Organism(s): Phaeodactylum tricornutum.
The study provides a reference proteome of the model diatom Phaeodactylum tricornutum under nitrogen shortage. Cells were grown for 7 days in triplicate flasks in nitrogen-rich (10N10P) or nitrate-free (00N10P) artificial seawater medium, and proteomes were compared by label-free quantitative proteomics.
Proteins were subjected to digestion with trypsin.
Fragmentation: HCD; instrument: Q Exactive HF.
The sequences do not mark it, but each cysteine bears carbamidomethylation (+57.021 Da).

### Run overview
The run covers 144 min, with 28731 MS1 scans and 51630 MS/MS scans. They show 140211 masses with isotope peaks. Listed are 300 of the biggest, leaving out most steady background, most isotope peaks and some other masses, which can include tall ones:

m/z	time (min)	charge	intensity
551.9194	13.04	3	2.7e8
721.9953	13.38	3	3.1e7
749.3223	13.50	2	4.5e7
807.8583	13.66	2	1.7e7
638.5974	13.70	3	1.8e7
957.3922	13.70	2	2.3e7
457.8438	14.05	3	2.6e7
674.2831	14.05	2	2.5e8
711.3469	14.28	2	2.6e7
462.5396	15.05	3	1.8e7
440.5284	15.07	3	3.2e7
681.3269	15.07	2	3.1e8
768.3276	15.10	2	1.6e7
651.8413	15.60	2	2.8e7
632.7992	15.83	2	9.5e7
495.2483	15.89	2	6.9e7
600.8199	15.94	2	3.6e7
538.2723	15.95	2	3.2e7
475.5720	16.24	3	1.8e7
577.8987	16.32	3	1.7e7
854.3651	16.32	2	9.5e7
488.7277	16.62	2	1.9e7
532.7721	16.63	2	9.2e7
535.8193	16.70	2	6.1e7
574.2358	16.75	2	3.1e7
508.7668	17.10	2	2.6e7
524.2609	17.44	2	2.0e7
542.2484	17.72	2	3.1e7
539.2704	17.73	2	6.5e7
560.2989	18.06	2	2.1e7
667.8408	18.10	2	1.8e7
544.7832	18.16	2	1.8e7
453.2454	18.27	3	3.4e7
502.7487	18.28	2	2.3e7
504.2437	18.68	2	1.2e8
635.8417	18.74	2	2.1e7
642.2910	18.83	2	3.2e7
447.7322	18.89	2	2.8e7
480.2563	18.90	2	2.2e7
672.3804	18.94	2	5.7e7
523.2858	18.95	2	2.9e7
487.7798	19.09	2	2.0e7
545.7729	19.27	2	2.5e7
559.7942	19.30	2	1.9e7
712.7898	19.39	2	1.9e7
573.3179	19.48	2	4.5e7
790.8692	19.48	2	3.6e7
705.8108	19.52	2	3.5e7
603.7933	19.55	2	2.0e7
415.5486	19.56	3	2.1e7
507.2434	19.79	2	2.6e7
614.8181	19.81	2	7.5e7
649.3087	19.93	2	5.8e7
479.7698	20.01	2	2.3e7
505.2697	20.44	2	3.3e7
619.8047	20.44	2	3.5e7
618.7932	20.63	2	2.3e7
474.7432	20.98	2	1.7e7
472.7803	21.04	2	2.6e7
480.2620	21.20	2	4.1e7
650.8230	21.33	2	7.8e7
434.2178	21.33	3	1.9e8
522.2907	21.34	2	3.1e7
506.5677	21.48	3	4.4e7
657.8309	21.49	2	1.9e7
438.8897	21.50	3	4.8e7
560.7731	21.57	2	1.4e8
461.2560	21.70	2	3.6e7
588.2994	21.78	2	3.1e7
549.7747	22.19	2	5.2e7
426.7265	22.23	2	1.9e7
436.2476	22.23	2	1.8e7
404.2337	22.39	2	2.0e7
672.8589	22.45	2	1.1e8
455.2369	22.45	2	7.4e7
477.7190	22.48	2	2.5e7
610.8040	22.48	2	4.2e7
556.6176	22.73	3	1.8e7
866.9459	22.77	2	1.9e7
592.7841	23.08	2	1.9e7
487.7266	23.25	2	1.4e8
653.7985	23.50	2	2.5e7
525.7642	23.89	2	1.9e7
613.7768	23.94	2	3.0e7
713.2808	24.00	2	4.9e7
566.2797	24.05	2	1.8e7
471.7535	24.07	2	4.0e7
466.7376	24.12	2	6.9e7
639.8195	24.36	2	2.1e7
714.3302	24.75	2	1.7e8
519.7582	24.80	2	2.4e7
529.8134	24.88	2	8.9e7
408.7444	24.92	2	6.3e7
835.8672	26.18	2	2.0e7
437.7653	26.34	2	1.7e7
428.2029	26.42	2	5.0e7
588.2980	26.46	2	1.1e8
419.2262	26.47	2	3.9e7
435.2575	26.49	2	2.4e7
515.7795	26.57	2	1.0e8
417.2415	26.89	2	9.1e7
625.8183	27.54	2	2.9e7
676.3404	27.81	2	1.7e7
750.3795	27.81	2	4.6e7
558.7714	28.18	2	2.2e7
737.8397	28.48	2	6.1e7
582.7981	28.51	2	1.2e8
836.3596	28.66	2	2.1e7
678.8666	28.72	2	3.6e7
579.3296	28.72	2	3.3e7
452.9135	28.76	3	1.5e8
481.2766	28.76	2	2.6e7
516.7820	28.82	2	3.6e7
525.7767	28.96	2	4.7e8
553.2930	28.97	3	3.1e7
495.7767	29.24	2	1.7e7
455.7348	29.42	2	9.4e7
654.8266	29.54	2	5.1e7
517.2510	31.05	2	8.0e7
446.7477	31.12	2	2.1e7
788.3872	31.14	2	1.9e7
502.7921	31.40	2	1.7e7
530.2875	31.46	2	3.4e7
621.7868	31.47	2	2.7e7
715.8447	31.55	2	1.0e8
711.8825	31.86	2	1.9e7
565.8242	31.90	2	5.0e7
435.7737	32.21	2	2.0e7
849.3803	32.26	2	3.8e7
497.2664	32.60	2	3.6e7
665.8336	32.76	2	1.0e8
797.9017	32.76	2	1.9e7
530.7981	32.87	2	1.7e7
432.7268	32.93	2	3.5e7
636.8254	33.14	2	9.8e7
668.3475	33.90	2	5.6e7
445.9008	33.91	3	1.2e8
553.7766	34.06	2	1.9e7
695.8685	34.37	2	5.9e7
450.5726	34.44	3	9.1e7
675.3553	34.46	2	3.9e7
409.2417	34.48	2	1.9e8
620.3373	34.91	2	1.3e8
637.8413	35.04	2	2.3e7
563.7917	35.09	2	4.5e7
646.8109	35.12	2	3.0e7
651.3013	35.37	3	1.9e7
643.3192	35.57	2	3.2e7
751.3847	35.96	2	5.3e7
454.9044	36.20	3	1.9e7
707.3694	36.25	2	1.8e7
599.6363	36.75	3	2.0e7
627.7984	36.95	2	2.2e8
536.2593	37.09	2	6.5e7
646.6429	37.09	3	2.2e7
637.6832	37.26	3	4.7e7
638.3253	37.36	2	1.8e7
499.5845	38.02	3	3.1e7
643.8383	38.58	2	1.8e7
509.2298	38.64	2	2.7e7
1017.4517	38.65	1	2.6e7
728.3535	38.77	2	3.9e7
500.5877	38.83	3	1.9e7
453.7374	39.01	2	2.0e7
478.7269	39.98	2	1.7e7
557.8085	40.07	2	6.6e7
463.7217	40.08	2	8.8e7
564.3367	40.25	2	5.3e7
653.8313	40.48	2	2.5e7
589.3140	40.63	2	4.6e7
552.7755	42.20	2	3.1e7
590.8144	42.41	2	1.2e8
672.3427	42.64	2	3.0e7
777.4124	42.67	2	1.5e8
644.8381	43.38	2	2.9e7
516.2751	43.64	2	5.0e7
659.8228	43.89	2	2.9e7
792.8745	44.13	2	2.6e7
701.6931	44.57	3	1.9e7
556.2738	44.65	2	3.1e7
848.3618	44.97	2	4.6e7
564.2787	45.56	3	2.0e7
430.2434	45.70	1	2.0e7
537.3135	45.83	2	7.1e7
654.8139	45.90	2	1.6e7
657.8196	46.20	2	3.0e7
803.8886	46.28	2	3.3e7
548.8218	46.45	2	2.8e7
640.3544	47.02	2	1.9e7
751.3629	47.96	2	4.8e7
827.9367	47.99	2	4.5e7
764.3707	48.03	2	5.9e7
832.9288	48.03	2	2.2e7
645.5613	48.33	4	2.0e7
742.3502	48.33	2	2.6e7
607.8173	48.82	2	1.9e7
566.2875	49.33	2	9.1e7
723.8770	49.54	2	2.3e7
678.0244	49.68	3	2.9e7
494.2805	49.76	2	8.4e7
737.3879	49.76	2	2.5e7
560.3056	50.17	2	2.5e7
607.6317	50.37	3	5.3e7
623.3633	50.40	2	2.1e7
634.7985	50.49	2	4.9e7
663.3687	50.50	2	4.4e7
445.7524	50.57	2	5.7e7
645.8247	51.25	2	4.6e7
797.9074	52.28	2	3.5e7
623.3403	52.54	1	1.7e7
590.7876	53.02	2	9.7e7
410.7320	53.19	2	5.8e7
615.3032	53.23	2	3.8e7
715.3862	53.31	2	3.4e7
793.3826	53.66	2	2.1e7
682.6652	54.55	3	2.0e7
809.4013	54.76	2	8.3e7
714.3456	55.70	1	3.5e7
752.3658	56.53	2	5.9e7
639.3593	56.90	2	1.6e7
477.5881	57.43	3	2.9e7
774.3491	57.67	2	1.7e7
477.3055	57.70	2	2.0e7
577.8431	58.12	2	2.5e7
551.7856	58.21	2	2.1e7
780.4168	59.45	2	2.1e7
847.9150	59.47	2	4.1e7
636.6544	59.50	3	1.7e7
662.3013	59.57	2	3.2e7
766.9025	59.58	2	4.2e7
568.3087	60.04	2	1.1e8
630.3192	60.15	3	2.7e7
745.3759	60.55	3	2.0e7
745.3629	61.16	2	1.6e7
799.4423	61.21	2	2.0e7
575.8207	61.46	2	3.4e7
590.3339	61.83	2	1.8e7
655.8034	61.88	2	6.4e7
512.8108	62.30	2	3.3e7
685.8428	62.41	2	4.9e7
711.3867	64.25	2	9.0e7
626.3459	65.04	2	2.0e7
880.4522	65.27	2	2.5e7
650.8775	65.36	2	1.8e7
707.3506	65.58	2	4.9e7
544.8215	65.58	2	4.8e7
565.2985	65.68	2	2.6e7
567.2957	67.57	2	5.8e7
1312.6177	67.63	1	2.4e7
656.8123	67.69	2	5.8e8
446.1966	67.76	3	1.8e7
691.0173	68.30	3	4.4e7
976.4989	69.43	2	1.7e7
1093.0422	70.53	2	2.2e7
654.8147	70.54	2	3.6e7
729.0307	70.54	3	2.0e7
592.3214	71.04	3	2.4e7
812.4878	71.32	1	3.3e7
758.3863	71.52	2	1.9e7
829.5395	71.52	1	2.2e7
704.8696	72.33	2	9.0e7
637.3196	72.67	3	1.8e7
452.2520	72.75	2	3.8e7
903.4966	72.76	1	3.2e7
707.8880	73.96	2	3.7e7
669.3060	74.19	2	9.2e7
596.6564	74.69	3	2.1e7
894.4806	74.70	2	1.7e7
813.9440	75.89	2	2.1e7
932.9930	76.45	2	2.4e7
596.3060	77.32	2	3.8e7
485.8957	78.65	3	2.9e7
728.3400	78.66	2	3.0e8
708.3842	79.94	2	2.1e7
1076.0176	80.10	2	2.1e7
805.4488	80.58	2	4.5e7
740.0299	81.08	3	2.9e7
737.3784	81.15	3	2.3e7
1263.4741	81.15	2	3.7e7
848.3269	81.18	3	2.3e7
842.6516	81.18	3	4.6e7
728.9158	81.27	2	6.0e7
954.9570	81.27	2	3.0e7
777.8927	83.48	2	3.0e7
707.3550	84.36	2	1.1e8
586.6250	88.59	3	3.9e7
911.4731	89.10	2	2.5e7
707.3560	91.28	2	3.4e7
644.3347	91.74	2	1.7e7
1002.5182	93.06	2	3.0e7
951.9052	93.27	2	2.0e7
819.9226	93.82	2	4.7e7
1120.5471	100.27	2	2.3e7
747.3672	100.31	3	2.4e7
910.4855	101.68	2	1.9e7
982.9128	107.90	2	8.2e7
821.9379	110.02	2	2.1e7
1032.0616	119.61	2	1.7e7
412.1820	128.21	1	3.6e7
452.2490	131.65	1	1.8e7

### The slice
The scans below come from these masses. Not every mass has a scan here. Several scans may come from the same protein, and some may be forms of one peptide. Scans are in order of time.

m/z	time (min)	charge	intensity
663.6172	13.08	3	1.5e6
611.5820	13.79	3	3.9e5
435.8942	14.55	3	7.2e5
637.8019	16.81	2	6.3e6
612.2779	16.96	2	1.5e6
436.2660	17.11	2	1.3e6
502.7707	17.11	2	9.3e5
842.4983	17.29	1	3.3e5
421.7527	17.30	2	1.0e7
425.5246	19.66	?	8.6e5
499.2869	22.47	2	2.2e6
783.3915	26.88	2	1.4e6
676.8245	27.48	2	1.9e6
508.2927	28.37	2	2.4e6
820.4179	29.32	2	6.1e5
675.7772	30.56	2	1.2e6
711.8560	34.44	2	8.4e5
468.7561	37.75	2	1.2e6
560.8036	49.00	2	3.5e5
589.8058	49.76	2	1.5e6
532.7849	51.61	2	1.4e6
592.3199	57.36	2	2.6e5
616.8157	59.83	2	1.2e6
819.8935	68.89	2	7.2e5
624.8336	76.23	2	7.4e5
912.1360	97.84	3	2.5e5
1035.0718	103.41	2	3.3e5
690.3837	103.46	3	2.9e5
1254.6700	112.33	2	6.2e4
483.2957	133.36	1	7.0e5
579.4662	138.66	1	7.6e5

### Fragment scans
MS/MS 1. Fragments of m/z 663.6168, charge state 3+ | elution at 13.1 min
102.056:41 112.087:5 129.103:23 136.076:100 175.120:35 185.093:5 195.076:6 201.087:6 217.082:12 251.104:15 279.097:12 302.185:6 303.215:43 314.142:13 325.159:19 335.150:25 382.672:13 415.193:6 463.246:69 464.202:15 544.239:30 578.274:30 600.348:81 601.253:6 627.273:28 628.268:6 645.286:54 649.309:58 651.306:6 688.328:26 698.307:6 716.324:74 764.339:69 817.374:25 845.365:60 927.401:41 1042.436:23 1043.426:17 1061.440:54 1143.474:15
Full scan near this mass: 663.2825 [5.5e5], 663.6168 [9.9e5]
Peptide candidates:
1. REEETAETDYDADKCR picked at isotope +1 - 99%
Source protein: Nuclear-encoded-like protein of chloroplast gro (CPN60_2, B7FRS0)
Peak assignments: {"175.12": "y1 +R", "335.15": "y2 +C", "463.25": "y3 +K", "578.27": "y4 +D", "649.31": "y5 +A", "325.16": "y5++", "764.34": "y6 +D", "382.67": "y6++", "927.40": "y7 +Y", "464.20": "y7++", "1042.44": "y8 +D", "1143.47": "y9 +T", "415.19": "b3 +REE", "544.24": "b4 +E", "645.29": "b5 +T", "716.32": "b6 +A", "845.37": "b7 +E", "1061.44": "b9 +TD", "627.27": "b5-H2O", "314.14": "b5-H2O++", "698.31": "b6-H2O", "1043.43": "b9-H2O", "688.33": "a6", "817.37": "a7", "201.09": "internal AE", "217.08": "internal TD", "251.10": "internal DY-CO", "279.10": "internal DY", "102.06": "E immonium", "112.09": "R-NH3 immonium", "136.08": "Y immonium"}

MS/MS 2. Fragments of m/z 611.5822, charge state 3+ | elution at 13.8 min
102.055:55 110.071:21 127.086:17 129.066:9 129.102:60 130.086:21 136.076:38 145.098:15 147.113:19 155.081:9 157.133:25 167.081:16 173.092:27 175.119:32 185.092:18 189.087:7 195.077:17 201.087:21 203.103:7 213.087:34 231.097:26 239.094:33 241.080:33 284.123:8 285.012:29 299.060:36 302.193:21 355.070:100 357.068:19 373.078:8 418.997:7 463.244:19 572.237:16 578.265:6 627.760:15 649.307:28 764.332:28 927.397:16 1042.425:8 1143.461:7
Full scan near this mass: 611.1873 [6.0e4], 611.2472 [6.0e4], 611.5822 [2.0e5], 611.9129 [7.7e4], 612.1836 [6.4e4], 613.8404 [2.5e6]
Peptide candidates:
1. EEETAETDYDADKCR picked at isotope +1 - 99%
Source protein: Nuclear-encoded-like protein of chloroplast gro (CPN60_2, B7FRS0)
Peak assignments: {"175.12": "y1 +R", "463.24": "y3 +KC", "578.27": "y4 +D", "649.31": "y5 +A", "764.33": "y6 +D", "927.40": "y7 +Y", "1042.43": "y8 +D", "1143.46": "y9 +T", "572.24": "y9++", "627.76": "y10-H2O++", "241.08": "b2-H2O", "102.06": "a1", "231.10": "a2", "136.08": "Y immonium"}

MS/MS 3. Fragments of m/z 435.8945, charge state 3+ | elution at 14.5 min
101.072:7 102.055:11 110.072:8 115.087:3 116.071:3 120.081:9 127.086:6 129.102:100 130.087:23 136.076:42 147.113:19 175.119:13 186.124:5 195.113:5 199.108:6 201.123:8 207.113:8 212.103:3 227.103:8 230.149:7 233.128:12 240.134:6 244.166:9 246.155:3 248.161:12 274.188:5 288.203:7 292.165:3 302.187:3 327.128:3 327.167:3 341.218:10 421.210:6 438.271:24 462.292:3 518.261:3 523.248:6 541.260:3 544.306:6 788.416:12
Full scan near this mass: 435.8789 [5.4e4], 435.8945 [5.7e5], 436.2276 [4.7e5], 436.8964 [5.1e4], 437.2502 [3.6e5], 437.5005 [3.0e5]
Peptide candidates:
1. PYKEPNDTLTK - 99%
Source protein: Acyl-coenzyme A dehydrogenase (PHATRDRAFT_11014, B7FTR6)
Peak assignments: {"147.11": "y1 +K", "248.16": "y2 +T", "462.29": "y4 +TL", "788.42": "y7 +PND", "195.11": "b3++ +PYK", "518.26": "b4 +E", "129.10": "y1-H2O", "130.09": "y1-NH3", "230.15": "y2-H2O", "116.07": "y2-NH3++", "233.13": "a2", "327.13": "internal PND", "421.21": "internal YKE", "541.26": "internal PNDTL", "102.06": "E immonium", "136.08": "Y immonium"}

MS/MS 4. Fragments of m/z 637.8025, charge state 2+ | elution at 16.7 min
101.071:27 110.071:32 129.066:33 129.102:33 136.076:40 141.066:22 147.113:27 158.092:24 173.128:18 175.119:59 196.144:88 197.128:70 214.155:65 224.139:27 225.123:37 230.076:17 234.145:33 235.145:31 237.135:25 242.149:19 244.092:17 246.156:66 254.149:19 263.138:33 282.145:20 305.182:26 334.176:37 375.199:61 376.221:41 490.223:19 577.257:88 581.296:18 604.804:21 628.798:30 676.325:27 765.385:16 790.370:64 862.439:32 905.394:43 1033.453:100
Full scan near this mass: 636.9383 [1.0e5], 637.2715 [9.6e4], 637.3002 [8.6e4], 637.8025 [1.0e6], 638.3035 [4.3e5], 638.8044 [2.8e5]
Peptide candidates:
1. QLGADNVSDEAR - 99%
Source protein: Plastid lipid-associated protein/fibrillin conserved domain-containing protein (PTTT1_LOCUS11711, A0A8J9S553)
Peak assignments: {"175.12": "y1 +R", "246.16": "y2 +A", "375.20": "y3 +E", "490.22": "y4 +D", "577.26": "y5 +S", "676.33": "y6 +V", "790.37": "y7 +N", "905.39": "y8 +D", "1033.45": "y10 +GA", "242.15": "b2 +QL", "158.09": "y1-NH3", "224.14": "b2-H2O", "225.12": "b2-NH3", "282.15": "b3-NH3", "101.07": "a1", "214.16": "a2", "628.80": "precursor-H2O++", "129.07": "internal GA", "230.08": "internal DN", "244.09": "internal GAD"}

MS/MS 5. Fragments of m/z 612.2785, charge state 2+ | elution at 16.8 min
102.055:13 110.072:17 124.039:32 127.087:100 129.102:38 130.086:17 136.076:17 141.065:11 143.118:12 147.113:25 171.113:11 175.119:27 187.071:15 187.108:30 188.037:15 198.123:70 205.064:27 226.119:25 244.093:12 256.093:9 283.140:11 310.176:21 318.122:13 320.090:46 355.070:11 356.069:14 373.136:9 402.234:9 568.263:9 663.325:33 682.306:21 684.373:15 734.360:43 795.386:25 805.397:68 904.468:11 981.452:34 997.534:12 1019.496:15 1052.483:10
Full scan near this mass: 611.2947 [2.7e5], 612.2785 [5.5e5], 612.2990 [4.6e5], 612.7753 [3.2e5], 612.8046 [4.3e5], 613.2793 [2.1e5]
Peptide candidates:
1. GM(ox)DVAAGSAICR - 99%
Source protein: Acyl-coenzyme A dehydrogenase (PHATRDRAFT_11014, B7FTR6)
Peak assignments: {"175.12": "y1 +R", "663.33": "y6", "734.36": "y7 +A", "805.40": "y8 +A", "904.47": "y9 +V", "1019.50": "y10 +D", "205.06": "b2 +GM(ox)", "320.09": "b3 +D", "318.12": "y2-NH3", "141.07": "b2-CH4SO", "256.09": "b3-CH4SO"}

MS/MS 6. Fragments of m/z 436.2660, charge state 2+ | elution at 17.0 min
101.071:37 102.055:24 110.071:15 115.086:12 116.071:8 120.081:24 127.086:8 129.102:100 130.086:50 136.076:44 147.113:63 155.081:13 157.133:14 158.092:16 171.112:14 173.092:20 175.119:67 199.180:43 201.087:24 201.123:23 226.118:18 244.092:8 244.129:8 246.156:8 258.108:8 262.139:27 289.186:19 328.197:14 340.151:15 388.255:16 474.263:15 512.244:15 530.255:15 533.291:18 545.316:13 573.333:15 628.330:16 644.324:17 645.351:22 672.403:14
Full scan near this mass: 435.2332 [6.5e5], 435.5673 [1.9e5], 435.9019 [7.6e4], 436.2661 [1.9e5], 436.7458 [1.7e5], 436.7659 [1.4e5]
Peptide candidates:
1. LIQEVAAK - 95%
Source protein: Nuclear-encoded-like protein of chloroplast gro (CPN60_2, B7FRS0)
Peak assignments: {"147.11": "y1 +K", "289.19": "y3 +AA", "388.26": "y4 +V", "645.35": "y6 +QE", "129.10": "y1-H2O", "130.09": "y1-NH3", "201.12": "y2-NH3", "628.33": "y6-NH3", "199.18": "a2", "101.07": "Q immonium", "102.06": "E immonium"}

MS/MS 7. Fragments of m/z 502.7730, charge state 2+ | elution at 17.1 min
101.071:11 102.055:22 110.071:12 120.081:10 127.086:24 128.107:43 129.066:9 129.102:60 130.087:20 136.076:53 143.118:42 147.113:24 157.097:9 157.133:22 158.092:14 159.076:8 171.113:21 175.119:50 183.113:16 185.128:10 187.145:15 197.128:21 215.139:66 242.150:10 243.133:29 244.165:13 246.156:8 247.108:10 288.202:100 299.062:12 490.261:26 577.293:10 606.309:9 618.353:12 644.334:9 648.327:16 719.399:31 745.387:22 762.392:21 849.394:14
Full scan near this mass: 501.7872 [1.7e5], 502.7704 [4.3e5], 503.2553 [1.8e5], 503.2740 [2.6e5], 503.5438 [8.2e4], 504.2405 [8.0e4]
Peptide candidates:
1. (carb)-LETKSDLR - 70%
2. LETK(carb)SDLR - 15%
Source protein: Plastid lipid-associated protein/fibrillin conserved domain-containing protein (PTTT1_LOCUS11711, A0A8J9S553)
Peak assignments under the best match: {"175.12": "y1 +R", "288.20": "y2 +L", "490.26": "y4 +SD", "618.35": "y5 +K", "719.40": "y6 +T", "157.10": "b1 +(carb)-L", "158.09": "y1-NH3", "129.10": "a1", "102.06": "E immonium"}

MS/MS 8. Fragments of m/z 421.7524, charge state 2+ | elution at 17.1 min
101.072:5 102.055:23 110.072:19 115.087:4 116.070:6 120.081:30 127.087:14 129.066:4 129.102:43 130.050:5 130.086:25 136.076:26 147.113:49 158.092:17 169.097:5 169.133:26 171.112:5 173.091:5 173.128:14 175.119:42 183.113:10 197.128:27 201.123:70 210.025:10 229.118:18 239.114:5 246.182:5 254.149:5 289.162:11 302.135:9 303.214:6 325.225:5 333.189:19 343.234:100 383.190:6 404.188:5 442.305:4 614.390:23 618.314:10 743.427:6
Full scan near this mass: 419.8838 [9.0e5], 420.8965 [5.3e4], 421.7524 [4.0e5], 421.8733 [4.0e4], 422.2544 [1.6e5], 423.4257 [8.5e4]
Peptide candidates:
1. VEATVPVK - 99%
Source protein: Plastid lipid-associated protein/fibrillin conserved domain-containing protein (PTTT1_LOCUS11711, A0A8J9S553)
Peak assignments: {"147.11": "y1 +K", "246.18": "y2 +V", "343.23": "y3 +P", "442.31": "y4 +V", "614.39": "y6 +AT", "743.43": "y7 +E", "229.12": "b2 +VE", "129.10": "y1-H2O", "130.09": "y1-NH3", "325.23": "y3-H2O", "383.19": "b4-H2O", "201.12": "a2", "169.13": "internal VP-CO", "173.09": "internal AT", "197.13": "internal VP", "302.14": "internal EAT", "102.06": "E immonium"}

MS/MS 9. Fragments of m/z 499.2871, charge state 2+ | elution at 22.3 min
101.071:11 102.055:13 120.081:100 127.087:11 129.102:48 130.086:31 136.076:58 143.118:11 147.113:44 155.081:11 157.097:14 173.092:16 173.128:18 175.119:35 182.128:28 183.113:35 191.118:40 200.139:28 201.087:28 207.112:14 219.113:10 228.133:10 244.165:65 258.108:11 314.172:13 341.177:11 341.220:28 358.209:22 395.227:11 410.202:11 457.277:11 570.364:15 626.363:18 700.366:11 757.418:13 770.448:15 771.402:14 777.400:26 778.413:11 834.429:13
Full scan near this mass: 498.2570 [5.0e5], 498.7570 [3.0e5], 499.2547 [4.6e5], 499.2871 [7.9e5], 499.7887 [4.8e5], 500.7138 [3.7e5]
Peptide candidates:
1. QVAELVNPK - 99%
Source protein: Nuclear-encoded-like protein of chloroplast gro (CPN60_2, B7FRS0)
Peak assignments: {"147.11": "y1 +K", "244.17": "y2 +P", "358.21": "y3 +N", "457.28": "y4 +V", "570.36": "y5 +L", "770.45": "y7 +AE", "228.13": "b2 +QV", "129.10": "y1-H2O", "130.09": "y1-NH3", "410.20": "b4-H2O", "834.43": "b8-NH3", "101.07": "a1", "200.14": "a2", "314.17": "internal AEL", "102.06": "E immonium"}

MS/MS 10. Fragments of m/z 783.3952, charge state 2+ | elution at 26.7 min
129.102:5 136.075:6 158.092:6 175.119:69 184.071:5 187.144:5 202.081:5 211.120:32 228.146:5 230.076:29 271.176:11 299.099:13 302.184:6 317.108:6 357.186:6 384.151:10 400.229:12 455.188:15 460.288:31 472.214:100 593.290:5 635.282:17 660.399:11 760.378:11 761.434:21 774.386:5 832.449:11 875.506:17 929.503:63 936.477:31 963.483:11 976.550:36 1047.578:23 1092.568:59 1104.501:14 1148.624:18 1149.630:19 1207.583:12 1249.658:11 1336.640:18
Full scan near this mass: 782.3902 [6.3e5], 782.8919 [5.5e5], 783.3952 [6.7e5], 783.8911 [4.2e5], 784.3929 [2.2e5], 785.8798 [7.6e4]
Peptide candidates:
1. NDSTTATNTSATILR - 99%
Source protein: EF-hand domain-containing protein (PTTT1_LOCUS5590, A0A8J9S0D0)
Peak assignments: {"175.12": "y1 +R", "660.40": "y6", "1047.58": "y10", "1148.62": "y11 +T", "230.08": "b2 +ND", "317.11": "b3 +S", "158.09": "y1-NH3", "271.18": "y2-NH3", "299.10": "b3-H2O", "202.08": "a2", "774.39": "precursor-H2O++", "1149.63": "y11 13C"}

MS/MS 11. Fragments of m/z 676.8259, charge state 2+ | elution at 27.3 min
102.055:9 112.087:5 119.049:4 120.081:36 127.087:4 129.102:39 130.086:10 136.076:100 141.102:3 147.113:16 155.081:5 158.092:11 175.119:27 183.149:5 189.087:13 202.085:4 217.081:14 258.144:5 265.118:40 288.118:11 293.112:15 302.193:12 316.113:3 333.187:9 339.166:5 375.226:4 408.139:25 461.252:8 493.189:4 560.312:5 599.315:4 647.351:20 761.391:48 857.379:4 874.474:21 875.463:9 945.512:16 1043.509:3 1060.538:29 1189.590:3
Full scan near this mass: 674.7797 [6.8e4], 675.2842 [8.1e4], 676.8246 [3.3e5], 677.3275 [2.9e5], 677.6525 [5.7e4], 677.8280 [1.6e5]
Peptide candidates:
1. YEDALNSVQSAR - 99%
Source protein: Nuclear-encoded-like protein of chloroplast gro (CPN60_2, B7FRS0)
Peak assignments: {"175.12": "y1 +R", "333.19": "y3 +SA", "461.25": "y4 +Q", "560.31": "y5 +V", "647.35": "y6 +S", "761.39": "y7 +N", "874.47": "y8 +L", "945.51": "y9 +A", "1060.54": "y10 +D", "1189.59": "y11 +E", "293.11": "b2 +YE", "408.14": "b3 +D", "158.09": "y1-NH3", "1043.51": "y10-NH3", "265.12": "a2", "316.11": "internal EDA", "102.06": "E immonium", "112.09": "R-NH3 immonium", "136.08": "Y immonium"}

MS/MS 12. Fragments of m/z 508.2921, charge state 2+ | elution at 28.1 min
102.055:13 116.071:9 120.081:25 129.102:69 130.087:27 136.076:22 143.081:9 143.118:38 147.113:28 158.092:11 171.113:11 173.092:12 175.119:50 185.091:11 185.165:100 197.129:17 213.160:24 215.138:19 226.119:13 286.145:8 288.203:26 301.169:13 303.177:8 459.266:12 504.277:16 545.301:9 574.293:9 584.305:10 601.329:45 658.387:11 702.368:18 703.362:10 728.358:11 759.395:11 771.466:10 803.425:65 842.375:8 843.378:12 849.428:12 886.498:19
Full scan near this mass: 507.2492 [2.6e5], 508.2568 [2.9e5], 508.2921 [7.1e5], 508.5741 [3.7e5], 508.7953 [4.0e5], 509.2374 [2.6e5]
Peptide candidates:
1. LVTTPSELR - 99%
Source protein: Acyl-coenzyme A dehydrogenase (PHATRDRAFT_11014, B7FTR6)
Peak assignments: {"175.12": "y1 +R", "288.20": "y2 +L", "504.28": "y4 +SE", "601.33": "y5 +P", "301.17": "y5++", "803.43": "y7 +TT", "213.16": "b2 +LV", "158.09": "y1-NH3", "584.31": "y5-NH3", "185.17": "a2", "185.09": "internal PS", "102.06": "E immonium"}

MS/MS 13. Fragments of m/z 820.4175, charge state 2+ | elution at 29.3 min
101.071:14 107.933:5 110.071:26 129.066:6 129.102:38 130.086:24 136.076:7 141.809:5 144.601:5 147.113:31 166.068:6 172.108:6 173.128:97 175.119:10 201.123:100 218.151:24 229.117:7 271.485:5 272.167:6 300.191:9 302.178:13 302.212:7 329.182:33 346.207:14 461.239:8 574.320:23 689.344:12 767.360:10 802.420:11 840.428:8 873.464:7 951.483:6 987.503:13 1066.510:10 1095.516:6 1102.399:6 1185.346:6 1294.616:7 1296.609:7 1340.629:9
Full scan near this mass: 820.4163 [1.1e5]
Peptide candidates:
1. TVVTDHNAIDLDQAK - 99%
Source protein: Iron starvation induced protein (ISIP2A, B7FYL2)
Peak assignments: {"147.11": "y1 +K", "218.15": "y2 +A", "346.21": "y3 +Q", "461.24": "y4 +D", "574.32": "y5 +L", "689.34": "y6 +D", "802.42": "y7 +I", "873.46": "y8 +A", "987.50": "y9 +N", "1340.63": "y12 +TDH", "201.12": "b2 +TV", "300.19": "b3 +V", "767.36": "b7", "951.48": "b9 +AI", "1066.51": "b10 +D", "1294.62": "b12 +LD", "129.10": "y1-H2O", "130.09": "y1-NH3", "329.18": "y3-NH3", "173.13": "a2", "229.12": "internal ID", "101.07": "Q immonium", "110.07": "H immonium"}

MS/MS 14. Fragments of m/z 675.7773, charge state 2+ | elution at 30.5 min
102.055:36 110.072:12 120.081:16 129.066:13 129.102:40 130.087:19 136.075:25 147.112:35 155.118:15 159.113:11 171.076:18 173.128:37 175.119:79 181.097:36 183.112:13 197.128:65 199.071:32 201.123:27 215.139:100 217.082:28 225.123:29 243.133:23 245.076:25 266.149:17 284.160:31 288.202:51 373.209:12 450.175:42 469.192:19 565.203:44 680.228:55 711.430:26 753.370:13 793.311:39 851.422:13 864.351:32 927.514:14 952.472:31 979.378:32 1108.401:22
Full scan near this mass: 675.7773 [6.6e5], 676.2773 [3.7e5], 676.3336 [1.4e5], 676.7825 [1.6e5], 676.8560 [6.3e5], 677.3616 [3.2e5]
Peptide candidates:
1. ELEDALDDCDR - 99%
Source protein: Iron starvation induced protein (ISIP2A, B7FYL2)
Peak assignments: {"175.12": "y1 +R", "450.18": "y3 +CD", "565.20": "y4 +D", "680.23": "y5 +D", "793.31": "y6 +L", "864.35": "y7 +A", "979.38": "y8 +D", "243.13": "b2 +EL", "225.12": "b2-H2O", "469.19": "b4-H2O", "102.06": "a1", "215.14": "a2", "217.08": "internal ED-CO", "245.08": "internal ED"}

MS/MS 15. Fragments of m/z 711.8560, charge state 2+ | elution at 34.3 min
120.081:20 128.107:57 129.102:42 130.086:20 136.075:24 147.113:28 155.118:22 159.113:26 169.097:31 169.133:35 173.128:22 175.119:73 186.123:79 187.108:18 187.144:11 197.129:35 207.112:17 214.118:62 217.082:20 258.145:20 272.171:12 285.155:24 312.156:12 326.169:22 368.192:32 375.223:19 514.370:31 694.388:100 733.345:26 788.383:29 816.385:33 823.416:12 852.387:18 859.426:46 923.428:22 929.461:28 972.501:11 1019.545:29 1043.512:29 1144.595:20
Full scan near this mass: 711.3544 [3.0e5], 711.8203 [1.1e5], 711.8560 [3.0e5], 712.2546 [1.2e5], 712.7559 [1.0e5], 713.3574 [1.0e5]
Peptide candidates:
1. NVATIASGSIEM(ox)GR picked at isotope +1 - 60%
Source protein: Nuclear-encoded-like protein of chloroplast gro (CPN60_2, B7FRS0), if the peptide is right
Peak assignments: {"175.12": "y1 +R", "852.39": "y8", "923.43": "y9 +A", "214.12": "b2 +NV", "285.16": "b3 +A", "788.38": "y8-CH4SO", "859.43": "y9-CH4SO", "1144.60": "y12-CH4SO", "368.19": "b4-H2O", "186.12": "a2", "258.15": "internal GSI"}

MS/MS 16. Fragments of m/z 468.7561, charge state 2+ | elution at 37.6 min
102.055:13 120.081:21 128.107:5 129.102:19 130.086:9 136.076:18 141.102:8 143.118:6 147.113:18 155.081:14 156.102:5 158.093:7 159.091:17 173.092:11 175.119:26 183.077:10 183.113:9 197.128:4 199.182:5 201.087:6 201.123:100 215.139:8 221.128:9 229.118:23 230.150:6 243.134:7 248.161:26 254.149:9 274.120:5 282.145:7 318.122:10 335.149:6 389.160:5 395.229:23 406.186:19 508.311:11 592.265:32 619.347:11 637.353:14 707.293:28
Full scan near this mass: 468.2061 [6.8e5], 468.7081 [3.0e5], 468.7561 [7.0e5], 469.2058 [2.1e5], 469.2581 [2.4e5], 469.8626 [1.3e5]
Peptide candidates:
1. EAVEIFTK - 99%
Source protein: Acyl-coenzyme A dehydrogenase (PHATRDRAFT_11014, B7FTR6)
Peak assignments: {"147.11": "y1 +K", "248.16": "y2 +T", "395.23": "y3 +F", "508.31": "y4 +I", "637.35": "y5 +E", "201.09": "b2 +EA", "129.10": "y1-H2O", "130.09": "y1-NH3", "230.15": "y2-H2O", "619.35": "y5-H2O", "183.08": "b2-H2O", "282.15": "b3-H2O", "102.06": "a1", "173.09": "a2", "120.08": "F immonium"}

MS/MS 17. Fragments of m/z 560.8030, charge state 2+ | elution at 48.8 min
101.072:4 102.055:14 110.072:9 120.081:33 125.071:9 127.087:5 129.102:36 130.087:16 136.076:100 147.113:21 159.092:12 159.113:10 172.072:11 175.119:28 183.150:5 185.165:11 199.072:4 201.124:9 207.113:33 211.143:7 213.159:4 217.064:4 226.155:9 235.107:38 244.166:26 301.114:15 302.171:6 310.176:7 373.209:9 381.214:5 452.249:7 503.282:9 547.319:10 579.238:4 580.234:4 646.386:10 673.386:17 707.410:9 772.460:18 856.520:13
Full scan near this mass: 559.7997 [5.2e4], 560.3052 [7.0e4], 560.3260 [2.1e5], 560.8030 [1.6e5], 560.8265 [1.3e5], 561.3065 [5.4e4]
Peptide candidates:
1. NGEIGVVASFK - 99%
Source protein: Acyl-coenzyme A dehydrogenase (PHATRDRAFT_11014, B7FTR6)
Peak assignments: {"147.11": "y1 +K", "381.21": "y3 +SF", "452.25": "y4 +A", "707.41": "y7 +GVV", "172.07": "b2 +NG", "301.11": "b3 +E", "129.10": "y1-H2O", "130.09": "y1-NH3", "102.06": "E immonium", "120.08": "F immonium"}

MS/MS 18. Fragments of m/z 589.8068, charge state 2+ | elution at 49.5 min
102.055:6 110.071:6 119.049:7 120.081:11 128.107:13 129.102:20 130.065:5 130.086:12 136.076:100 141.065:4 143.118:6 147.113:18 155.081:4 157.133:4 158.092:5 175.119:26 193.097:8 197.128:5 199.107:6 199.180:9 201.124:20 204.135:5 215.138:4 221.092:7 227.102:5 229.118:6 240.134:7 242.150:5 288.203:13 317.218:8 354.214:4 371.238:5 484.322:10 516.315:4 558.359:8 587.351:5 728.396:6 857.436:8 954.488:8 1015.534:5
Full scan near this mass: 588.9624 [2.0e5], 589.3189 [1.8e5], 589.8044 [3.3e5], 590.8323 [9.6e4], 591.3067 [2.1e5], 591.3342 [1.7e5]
Peptide candidates:
1. YGDDGILQAVK - 99%
Source protein: Iron starvation induced protein (ISIP2A, B7FYL2)
Peak assignments: {"147.11": "y1 +K", "317.22": "y3 +AV", "558.36": "y5 +LQ", "1015.53": "y10", "221.09": "b2 +YG", "129.10": "y1-H2O", "130.09": "y1-NH3", "193.10": "a2", "136.08": "Y immonium"}

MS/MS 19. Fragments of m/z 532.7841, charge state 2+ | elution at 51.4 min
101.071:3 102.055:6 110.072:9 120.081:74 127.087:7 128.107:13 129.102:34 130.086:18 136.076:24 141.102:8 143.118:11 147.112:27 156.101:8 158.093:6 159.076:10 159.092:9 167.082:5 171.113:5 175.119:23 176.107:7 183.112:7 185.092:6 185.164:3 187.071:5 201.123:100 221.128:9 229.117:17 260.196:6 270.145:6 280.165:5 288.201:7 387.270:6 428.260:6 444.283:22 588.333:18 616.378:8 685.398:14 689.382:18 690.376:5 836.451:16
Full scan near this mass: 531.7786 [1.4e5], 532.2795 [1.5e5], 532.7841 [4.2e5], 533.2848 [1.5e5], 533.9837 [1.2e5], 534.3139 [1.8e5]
Peptide candidates:
1. DIFTGSPSLK - 99%
Source protein: Acyl-coenzyme A dehydrogenase (PHATRDRAFT_11014, B7FTR6)
Peak assignments: {"147.11": "y1 +K", "260.20": "y2 +L", "444.28": "y4 +PS", "588.33": "y6 +GS", "689.38": "y7 +T", "836.45": "y8 +F", "229.12": "b2 +DI", "129.10": "y1-H2O", "130.09": "y1-NH3", "201.12": "a2", "159.08": "internal TG", "167.08": "internal SP-H2O", "185.09": "internal SP", "120.08": "F immonium"}

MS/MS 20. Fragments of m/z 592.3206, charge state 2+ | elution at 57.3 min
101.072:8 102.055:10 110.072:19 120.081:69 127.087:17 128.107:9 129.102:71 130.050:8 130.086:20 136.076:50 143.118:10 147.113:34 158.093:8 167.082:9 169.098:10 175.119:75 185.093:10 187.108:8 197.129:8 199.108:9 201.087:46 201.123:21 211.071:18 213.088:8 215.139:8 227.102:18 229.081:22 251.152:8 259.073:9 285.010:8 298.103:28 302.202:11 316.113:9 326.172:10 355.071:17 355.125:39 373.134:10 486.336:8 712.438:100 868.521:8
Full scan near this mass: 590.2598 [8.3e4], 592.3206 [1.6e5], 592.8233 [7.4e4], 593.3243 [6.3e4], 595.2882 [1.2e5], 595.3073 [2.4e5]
Peptide candidates:
1. (ac)-DASGVPEVLVR - 80%
Source protein: Plastid lipid-associated protein/fibrillin conserved domain-containing protein (PTTT1_LOCUS11711, A0A8J9S553), if the peptide is right
Peak assignments: {"175.12": "y1 +R", "486.34": "y4 +VLV", "712.44": "y6 +PE", "868.52": "y8 +GV", "229.08": "b2 +(ac)-DA", "316.11": "b3 +S", "373.13": "b4 +G", "158.09": "y1-NH3", "211.07": "b2-H2O", "298.10": "b3-H2O", "355.13": "b4-H2O", "130.05": "a1", "201.09": "a2", "197.13": "internal VP", "199.11": "internal PE-CO", "227.10": "internal PE", "326.17": "internal VPE", "102.06": "E immonium"}

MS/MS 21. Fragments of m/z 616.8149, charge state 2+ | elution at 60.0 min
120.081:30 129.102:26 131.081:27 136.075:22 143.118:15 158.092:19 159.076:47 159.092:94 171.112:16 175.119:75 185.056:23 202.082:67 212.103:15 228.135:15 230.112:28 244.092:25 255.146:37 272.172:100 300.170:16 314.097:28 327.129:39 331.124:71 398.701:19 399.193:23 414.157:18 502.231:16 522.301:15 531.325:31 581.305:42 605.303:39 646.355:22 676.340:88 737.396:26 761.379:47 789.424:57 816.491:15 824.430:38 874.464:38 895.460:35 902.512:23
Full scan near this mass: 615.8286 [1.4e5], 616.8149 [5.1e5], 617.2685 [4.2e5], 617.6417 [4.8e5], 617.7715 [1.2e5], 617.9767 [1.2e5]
Peptide candidates:
1. SNELIAGFEPR - 99%
Source protein: Iron starvation induced protein (ISIP2A, B7FYL2)
Peak assignments: {"175.12": "y1 +R", "272.17": "y2 +P", "605.30": "y5 +GFE", "676.34": "y6 +A", "789.42": "y7 +I", "902.51": "y8 +L", "202.08": "b2 +SN", "331.12": "b3 +E", "158.09": "y1-NH3", "255.15": "y2-NH3", "185.06": "b2-NH3", "314.10": "b3-NH3", "244.09": "internal NE", "120.08": "F immonium"}

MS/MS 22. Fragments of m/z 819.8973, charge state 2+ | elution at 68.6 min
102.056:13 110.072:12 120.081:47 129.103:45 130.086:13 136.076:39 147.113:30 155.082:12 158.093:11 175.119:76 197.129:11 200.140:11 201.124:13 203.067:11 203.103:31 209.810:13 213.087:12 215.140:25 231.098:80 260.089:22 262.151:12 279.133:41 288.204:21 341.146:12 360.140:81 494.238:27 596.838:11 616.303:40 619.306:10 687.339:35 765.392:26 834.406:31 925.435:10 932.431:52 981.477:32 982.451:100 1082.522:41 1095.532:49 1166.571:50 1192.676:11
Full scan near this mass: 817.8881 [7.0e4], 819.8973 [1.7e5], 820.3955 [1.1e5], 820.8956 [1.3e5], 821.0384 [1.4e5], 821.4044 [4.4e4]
Peptide candidates:
1. TEEIALGCGTIGFDR - 99%
Source protein: Acyl-coenzyme A dehydrogenase (PHATRDRAFT_11014, B7FTR6)
Peak assignments: {"175.12": "y1 +R", "494.24": "y4 +GFD", "765.39": "y7 +GTI", "925.44": "y8 +C", "982.45": "y9 +G", "1095.53": "y10 +L", "1166.57": "y11 +A", "231.10": "b2 +TE", "360.14": "b3 +E", "158.09": "y1-NH3", "213.09": "b2-H2O", "203.10": "a2", "197.13": "internal TI-H2O", "215.14": "internal TI", "102.06": "E immonium", "120.08": "F immonium"}

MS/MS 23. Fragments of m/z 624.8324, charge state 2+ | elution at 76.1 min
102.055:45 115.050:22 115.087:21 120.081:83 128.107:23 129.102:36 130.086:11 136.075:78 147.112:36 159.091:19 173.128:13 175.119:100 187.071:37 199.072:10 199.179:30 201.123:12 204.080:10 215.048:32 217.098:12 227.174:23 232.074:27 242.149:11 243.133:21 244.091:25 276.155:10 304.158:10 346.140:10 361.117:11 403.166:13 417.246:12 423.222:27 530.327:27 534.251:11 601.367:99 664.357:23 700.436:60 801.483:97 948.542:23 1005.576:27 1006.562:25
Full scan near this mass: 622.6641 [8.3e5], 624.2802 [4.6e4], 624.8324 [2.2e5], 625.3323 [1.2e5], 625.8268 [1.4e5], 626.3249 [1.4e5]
Peptide candidates:
1. GGEGFTVALLER - 99%
Source protein: Acyl-coenzyme A dehydrogenase (PHATRDRAFT_11014, B7FTR6)
Peak assignments: {"175.12": "y1 +R", "304.16": "y2 +E", "417.25": "y3 +L", "530.33": "y4 +L", "601.37": "y5 +A", "700.44": "y6 +V", "801.48": "y7 +T", "948.54": "y8 +F", "1005.58": "y9 +G", "115.05": "b2 +GG", "244.09": "b3 +E", "173.13": "internal TV-CO", "187.07": "internal GE", "199.18": "internal LL-CO", "201.12": "internal TV", "227.17": "internal LL", "243.13": "internal LE", "102.06": "E immonium", "120.08": "F immonium"}

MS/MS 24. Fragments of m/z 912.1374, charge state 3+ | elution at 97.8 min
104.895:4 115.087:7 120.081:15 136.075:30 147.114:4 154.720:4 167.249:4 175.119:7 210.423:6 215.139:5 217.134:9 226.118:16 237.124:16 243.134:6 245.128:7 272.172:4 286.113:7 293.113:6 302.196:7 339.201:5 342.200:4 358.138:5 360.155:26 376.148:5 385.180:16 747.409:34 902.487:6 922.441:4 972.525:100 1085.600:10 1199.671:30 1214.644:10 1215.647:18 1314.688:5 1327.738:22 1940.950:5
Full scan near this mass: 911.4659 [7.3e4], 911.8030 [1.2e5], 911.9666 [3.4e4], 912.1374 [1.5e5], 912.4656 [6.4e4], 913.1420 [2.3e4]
Peptide candidates:
1. ETYESAQLVGNNVIELPQPLQYAR picked at isotope +2 - 85%
Source protein: Plastid lipid-associated protein/fibrillin conserved domain-containing protein (PTTT1_LOCUS11711, A0A8J9S553)
Peak assignments: {"175.12": "y1 +R", "747.41": "y6", "972.53": "y8 +PQ", "1085.60": "y9 +L", "1214.64": "y10 +E", "1327.74": "y11 +I", "376.15": "b3-H2O", "215.14": "internal IE-CO", "226.12": "internal PQ", "243.13": "internal IE", "286.11": "internal GNN", "293.11": "internal YE", "339.20": "internal LPQ", "342.20": "internal VIE", "385.18": "internal VGNN", "136.08": "Y immonium", "1215.65": "y10 13C"}

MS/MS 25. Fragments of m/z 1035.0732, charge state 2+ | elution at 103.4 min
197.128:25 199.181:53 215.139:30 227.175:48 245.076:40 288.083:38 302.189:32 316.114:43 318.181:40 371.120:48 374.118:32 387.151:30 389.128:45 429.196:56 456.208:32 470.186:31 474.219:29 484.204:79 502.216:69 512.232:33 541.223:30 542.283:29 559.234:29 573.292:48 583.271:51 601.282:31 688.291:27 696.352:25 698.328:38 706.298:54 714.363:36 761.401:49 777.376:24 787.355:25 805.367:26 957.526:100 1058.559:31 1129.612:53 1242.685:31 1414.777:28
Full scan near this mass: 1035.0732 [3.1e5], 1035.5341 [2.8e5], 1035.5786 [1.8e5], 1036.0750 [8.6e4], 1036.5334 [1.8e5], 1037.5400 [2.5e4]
Peptide candidates:
1. IIADEITAIATPVSGIEDLK - 90%
Source protein: Nuclear-encoded-like protein of chloroplast gro (CPN60_2, B7FRS0)
Peak assignments: {"761.40": "y7", "957.53": "y9 +PV", "1058.56": "y10 +T", "1129.61": "y11 +A", "1242.69": "y12 +I", "1414.78": "y14 +TA", "227.18": "b2 +II", "542.28": "b5 +ADE", "199.18": "a2", "316.11": "internal ADE", "429.20": "internal IADE"}

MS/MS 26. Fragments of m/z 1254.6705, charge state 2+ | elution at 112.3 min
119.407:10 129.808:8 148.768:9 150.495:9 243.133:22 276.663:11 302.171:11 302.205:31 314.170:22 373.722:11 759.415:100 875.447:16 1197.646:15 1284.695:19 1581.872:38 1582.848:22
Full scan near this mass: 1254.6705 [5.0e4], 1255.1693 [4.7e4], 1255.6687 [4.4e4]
Peptide candidates:
1. LEALNPTTSPTVSPLLN(deam)GVWELR - 90%
Source protein: Plastid lipid-associated protein/fibrillin conserved domain-containing protein (PTTT1_LOCUS11711, A0A8J9S553)
Peak assignments: {"759.42": "y6", "1197.65": "y10", "1284.70": "y11 +S", "1581.87": "y14 +PTV", "243.13": "b2 +LE", "314.17": "b3 +A"}

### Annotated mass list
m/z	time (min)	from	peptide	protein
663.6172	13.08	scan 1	REEETAETDYDADKCR picked at isotope +1	Nuclear-encoded-like protein of chloroplast gro (B7FRS0)
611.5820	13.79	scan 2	EEETAETDYDADKCR picked at isotope +1	Nuclear-encoded-like protein of chloroplast gro (B7FRS0)
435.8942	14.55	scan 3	PYKEPNDTLTK	Acyl-coenzyme A dehydrogenase (B7FTR6)
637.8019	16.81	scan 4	QLGADNVSDEAR	Plastid lipid-associated protein/fibrillin conserved domain-containing protein (A0A8J9S553)
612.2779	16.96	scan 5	GM(ox)DVAAGSAICR	Acyl-coenzyme A dehydrogenase (B7FTR6)
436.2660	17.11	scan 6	LIQEVAAK	Nuclear-encoded-like protein of chloroplast gro (B7FRS0)
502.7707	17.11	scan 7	(carb)-LETKSDLR (site uncertain)	Plastid lipid-associated protein/fibrillin conserved domain-containing protein (A0A8J9S553)
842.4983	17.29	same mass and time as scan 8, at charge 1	VEATVPVK	Plastid lipid-associated protein/fibrillin conserved domain-containing protein (A0A8J9S553)
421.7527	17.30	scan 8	VEATVPVK	Plastid lipid-associated protein/fibrillin conserved domain-containing protein (A0A8J9S553)
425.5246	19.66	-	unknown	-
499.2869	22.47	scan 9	QVAELVNPK	Nuclear-encoded-like protein of chloroplast gro (B7FRS0)
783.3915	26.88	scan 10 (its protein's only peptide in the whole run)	NDSTTATNTSATILR	EF-hand domain-containing protein (A0A8J9S0D0) (rests on one peptide)
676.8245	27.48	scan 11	YEDALNSVQSAR	Nuclear-encoded-like protein of chloroplast gro (B7FRS0)
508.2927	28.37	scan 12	LVTTPSELR	Acyl-coenzyme A dehydrogenase (B7FTR6)
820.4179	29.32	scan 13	TVVTDHNAIDLDQAK	ISIP2A
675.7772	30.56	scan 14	ELEDALDDCDR	ISIP2A
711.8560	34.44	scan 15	NVATIASGSIEM(ox)GR picked at isotope +1 (uncertain)	Nuclear-encoded-like protein of chloroplast gro (B7FRS0), if the peptide is right
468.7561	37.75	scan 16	EAVEIFTK	Acyl-coenzyme A dehydrogenase (B7FTR6)
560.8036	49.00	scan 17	NGEIGVVASFK	Acyl-coenzyme A dehydrogenase (B7FTR6)
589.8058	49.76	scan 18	YGDDGILQAVK	ISIP2A
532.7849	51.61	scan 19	DIFTGSPSLK	Acyl-coenzyme A dehydrogenase (B7FTR6)
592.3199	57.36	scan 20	(ac)-DASGVPEVLVR (uncertain)	Plastid lipid-associated protein/fibrillin conserved domain-containing protein (A0A8J9S553), if the peptide is right
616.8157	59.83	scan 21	SNELIAGFEPR	ISIP2A
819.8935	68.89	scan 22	TEEIALGCGTIGFDR	Acyl-coenzyme A dehydrogenase (B7FTR6)
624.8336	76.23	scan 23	GGEGFTVALLER	Acyl-coenzyme A dehydrogenase (B7FTR6)
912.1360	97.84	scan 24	ETYESAQLVGNNVIELPQPLQYAR picked at isotope +2	Plastid lipid-associated protein/fibrillin conserved domain-containing protein (A0A8J9S553)
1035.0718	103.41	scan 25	IIADEITAIATPVSGIEDLK	Nuclear-encoded-like protein of chloroplast gro (B7FRS0)
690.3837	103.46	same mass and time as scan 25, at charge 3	IIADEITAIATPVSGIEDLK	Nuclear-encoded-like protein of chloroplast gro (B7FRS0)
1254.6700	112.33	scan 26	LEALNPTTSPTVSPLLN(deam)GVWELR	Plastid lipid-associated protein/fibrillin conserved domain-containing protein (A0A8J9S553)
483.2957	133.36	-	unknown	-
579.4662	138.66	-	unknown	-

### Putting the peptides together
- Scans 1, 2, 6, 9, 11 and 25: 6 peptides of Nuclear-encoded-like protein of chloroplast gro (CPN60_2, B7FRS0). These scans cover residues 96-103, 149-168, 233-241, 373-388 and 418-429 of its 580 residues. Scan 15 may belong here too.
- Scans 3, 5, 12, 16, 17, 19, 22 and 23: 8 peptides of Acyl-coenzyme A dehydrogenase (PHATRDRAFT_11014, B7FTR6). These scans cover residues 33-57, 209-219, 249-260, 409-420, 479-486, 643-653 and 658-666 of its 677 residues.
- Scans 4, 7, 8, 24 and 26: 5 peptides of Plastid lipid-associated protein/fibrillin conserved domain-containing protein (PTTT1_LOCUS11711, A0A8J9S553). These scans cover residues 100-111, 121-143, 204-211, 226-233 and 236-259 of its 314 residues. Scan 20 may belong here too.
- Scans 13, 14, 18 and 21: 4 peptides of Iron starvation induced protein (ISIP2A, B7FYL2). These scans cover residues 26-51, 246-256 and 271-281 of its 537 residues.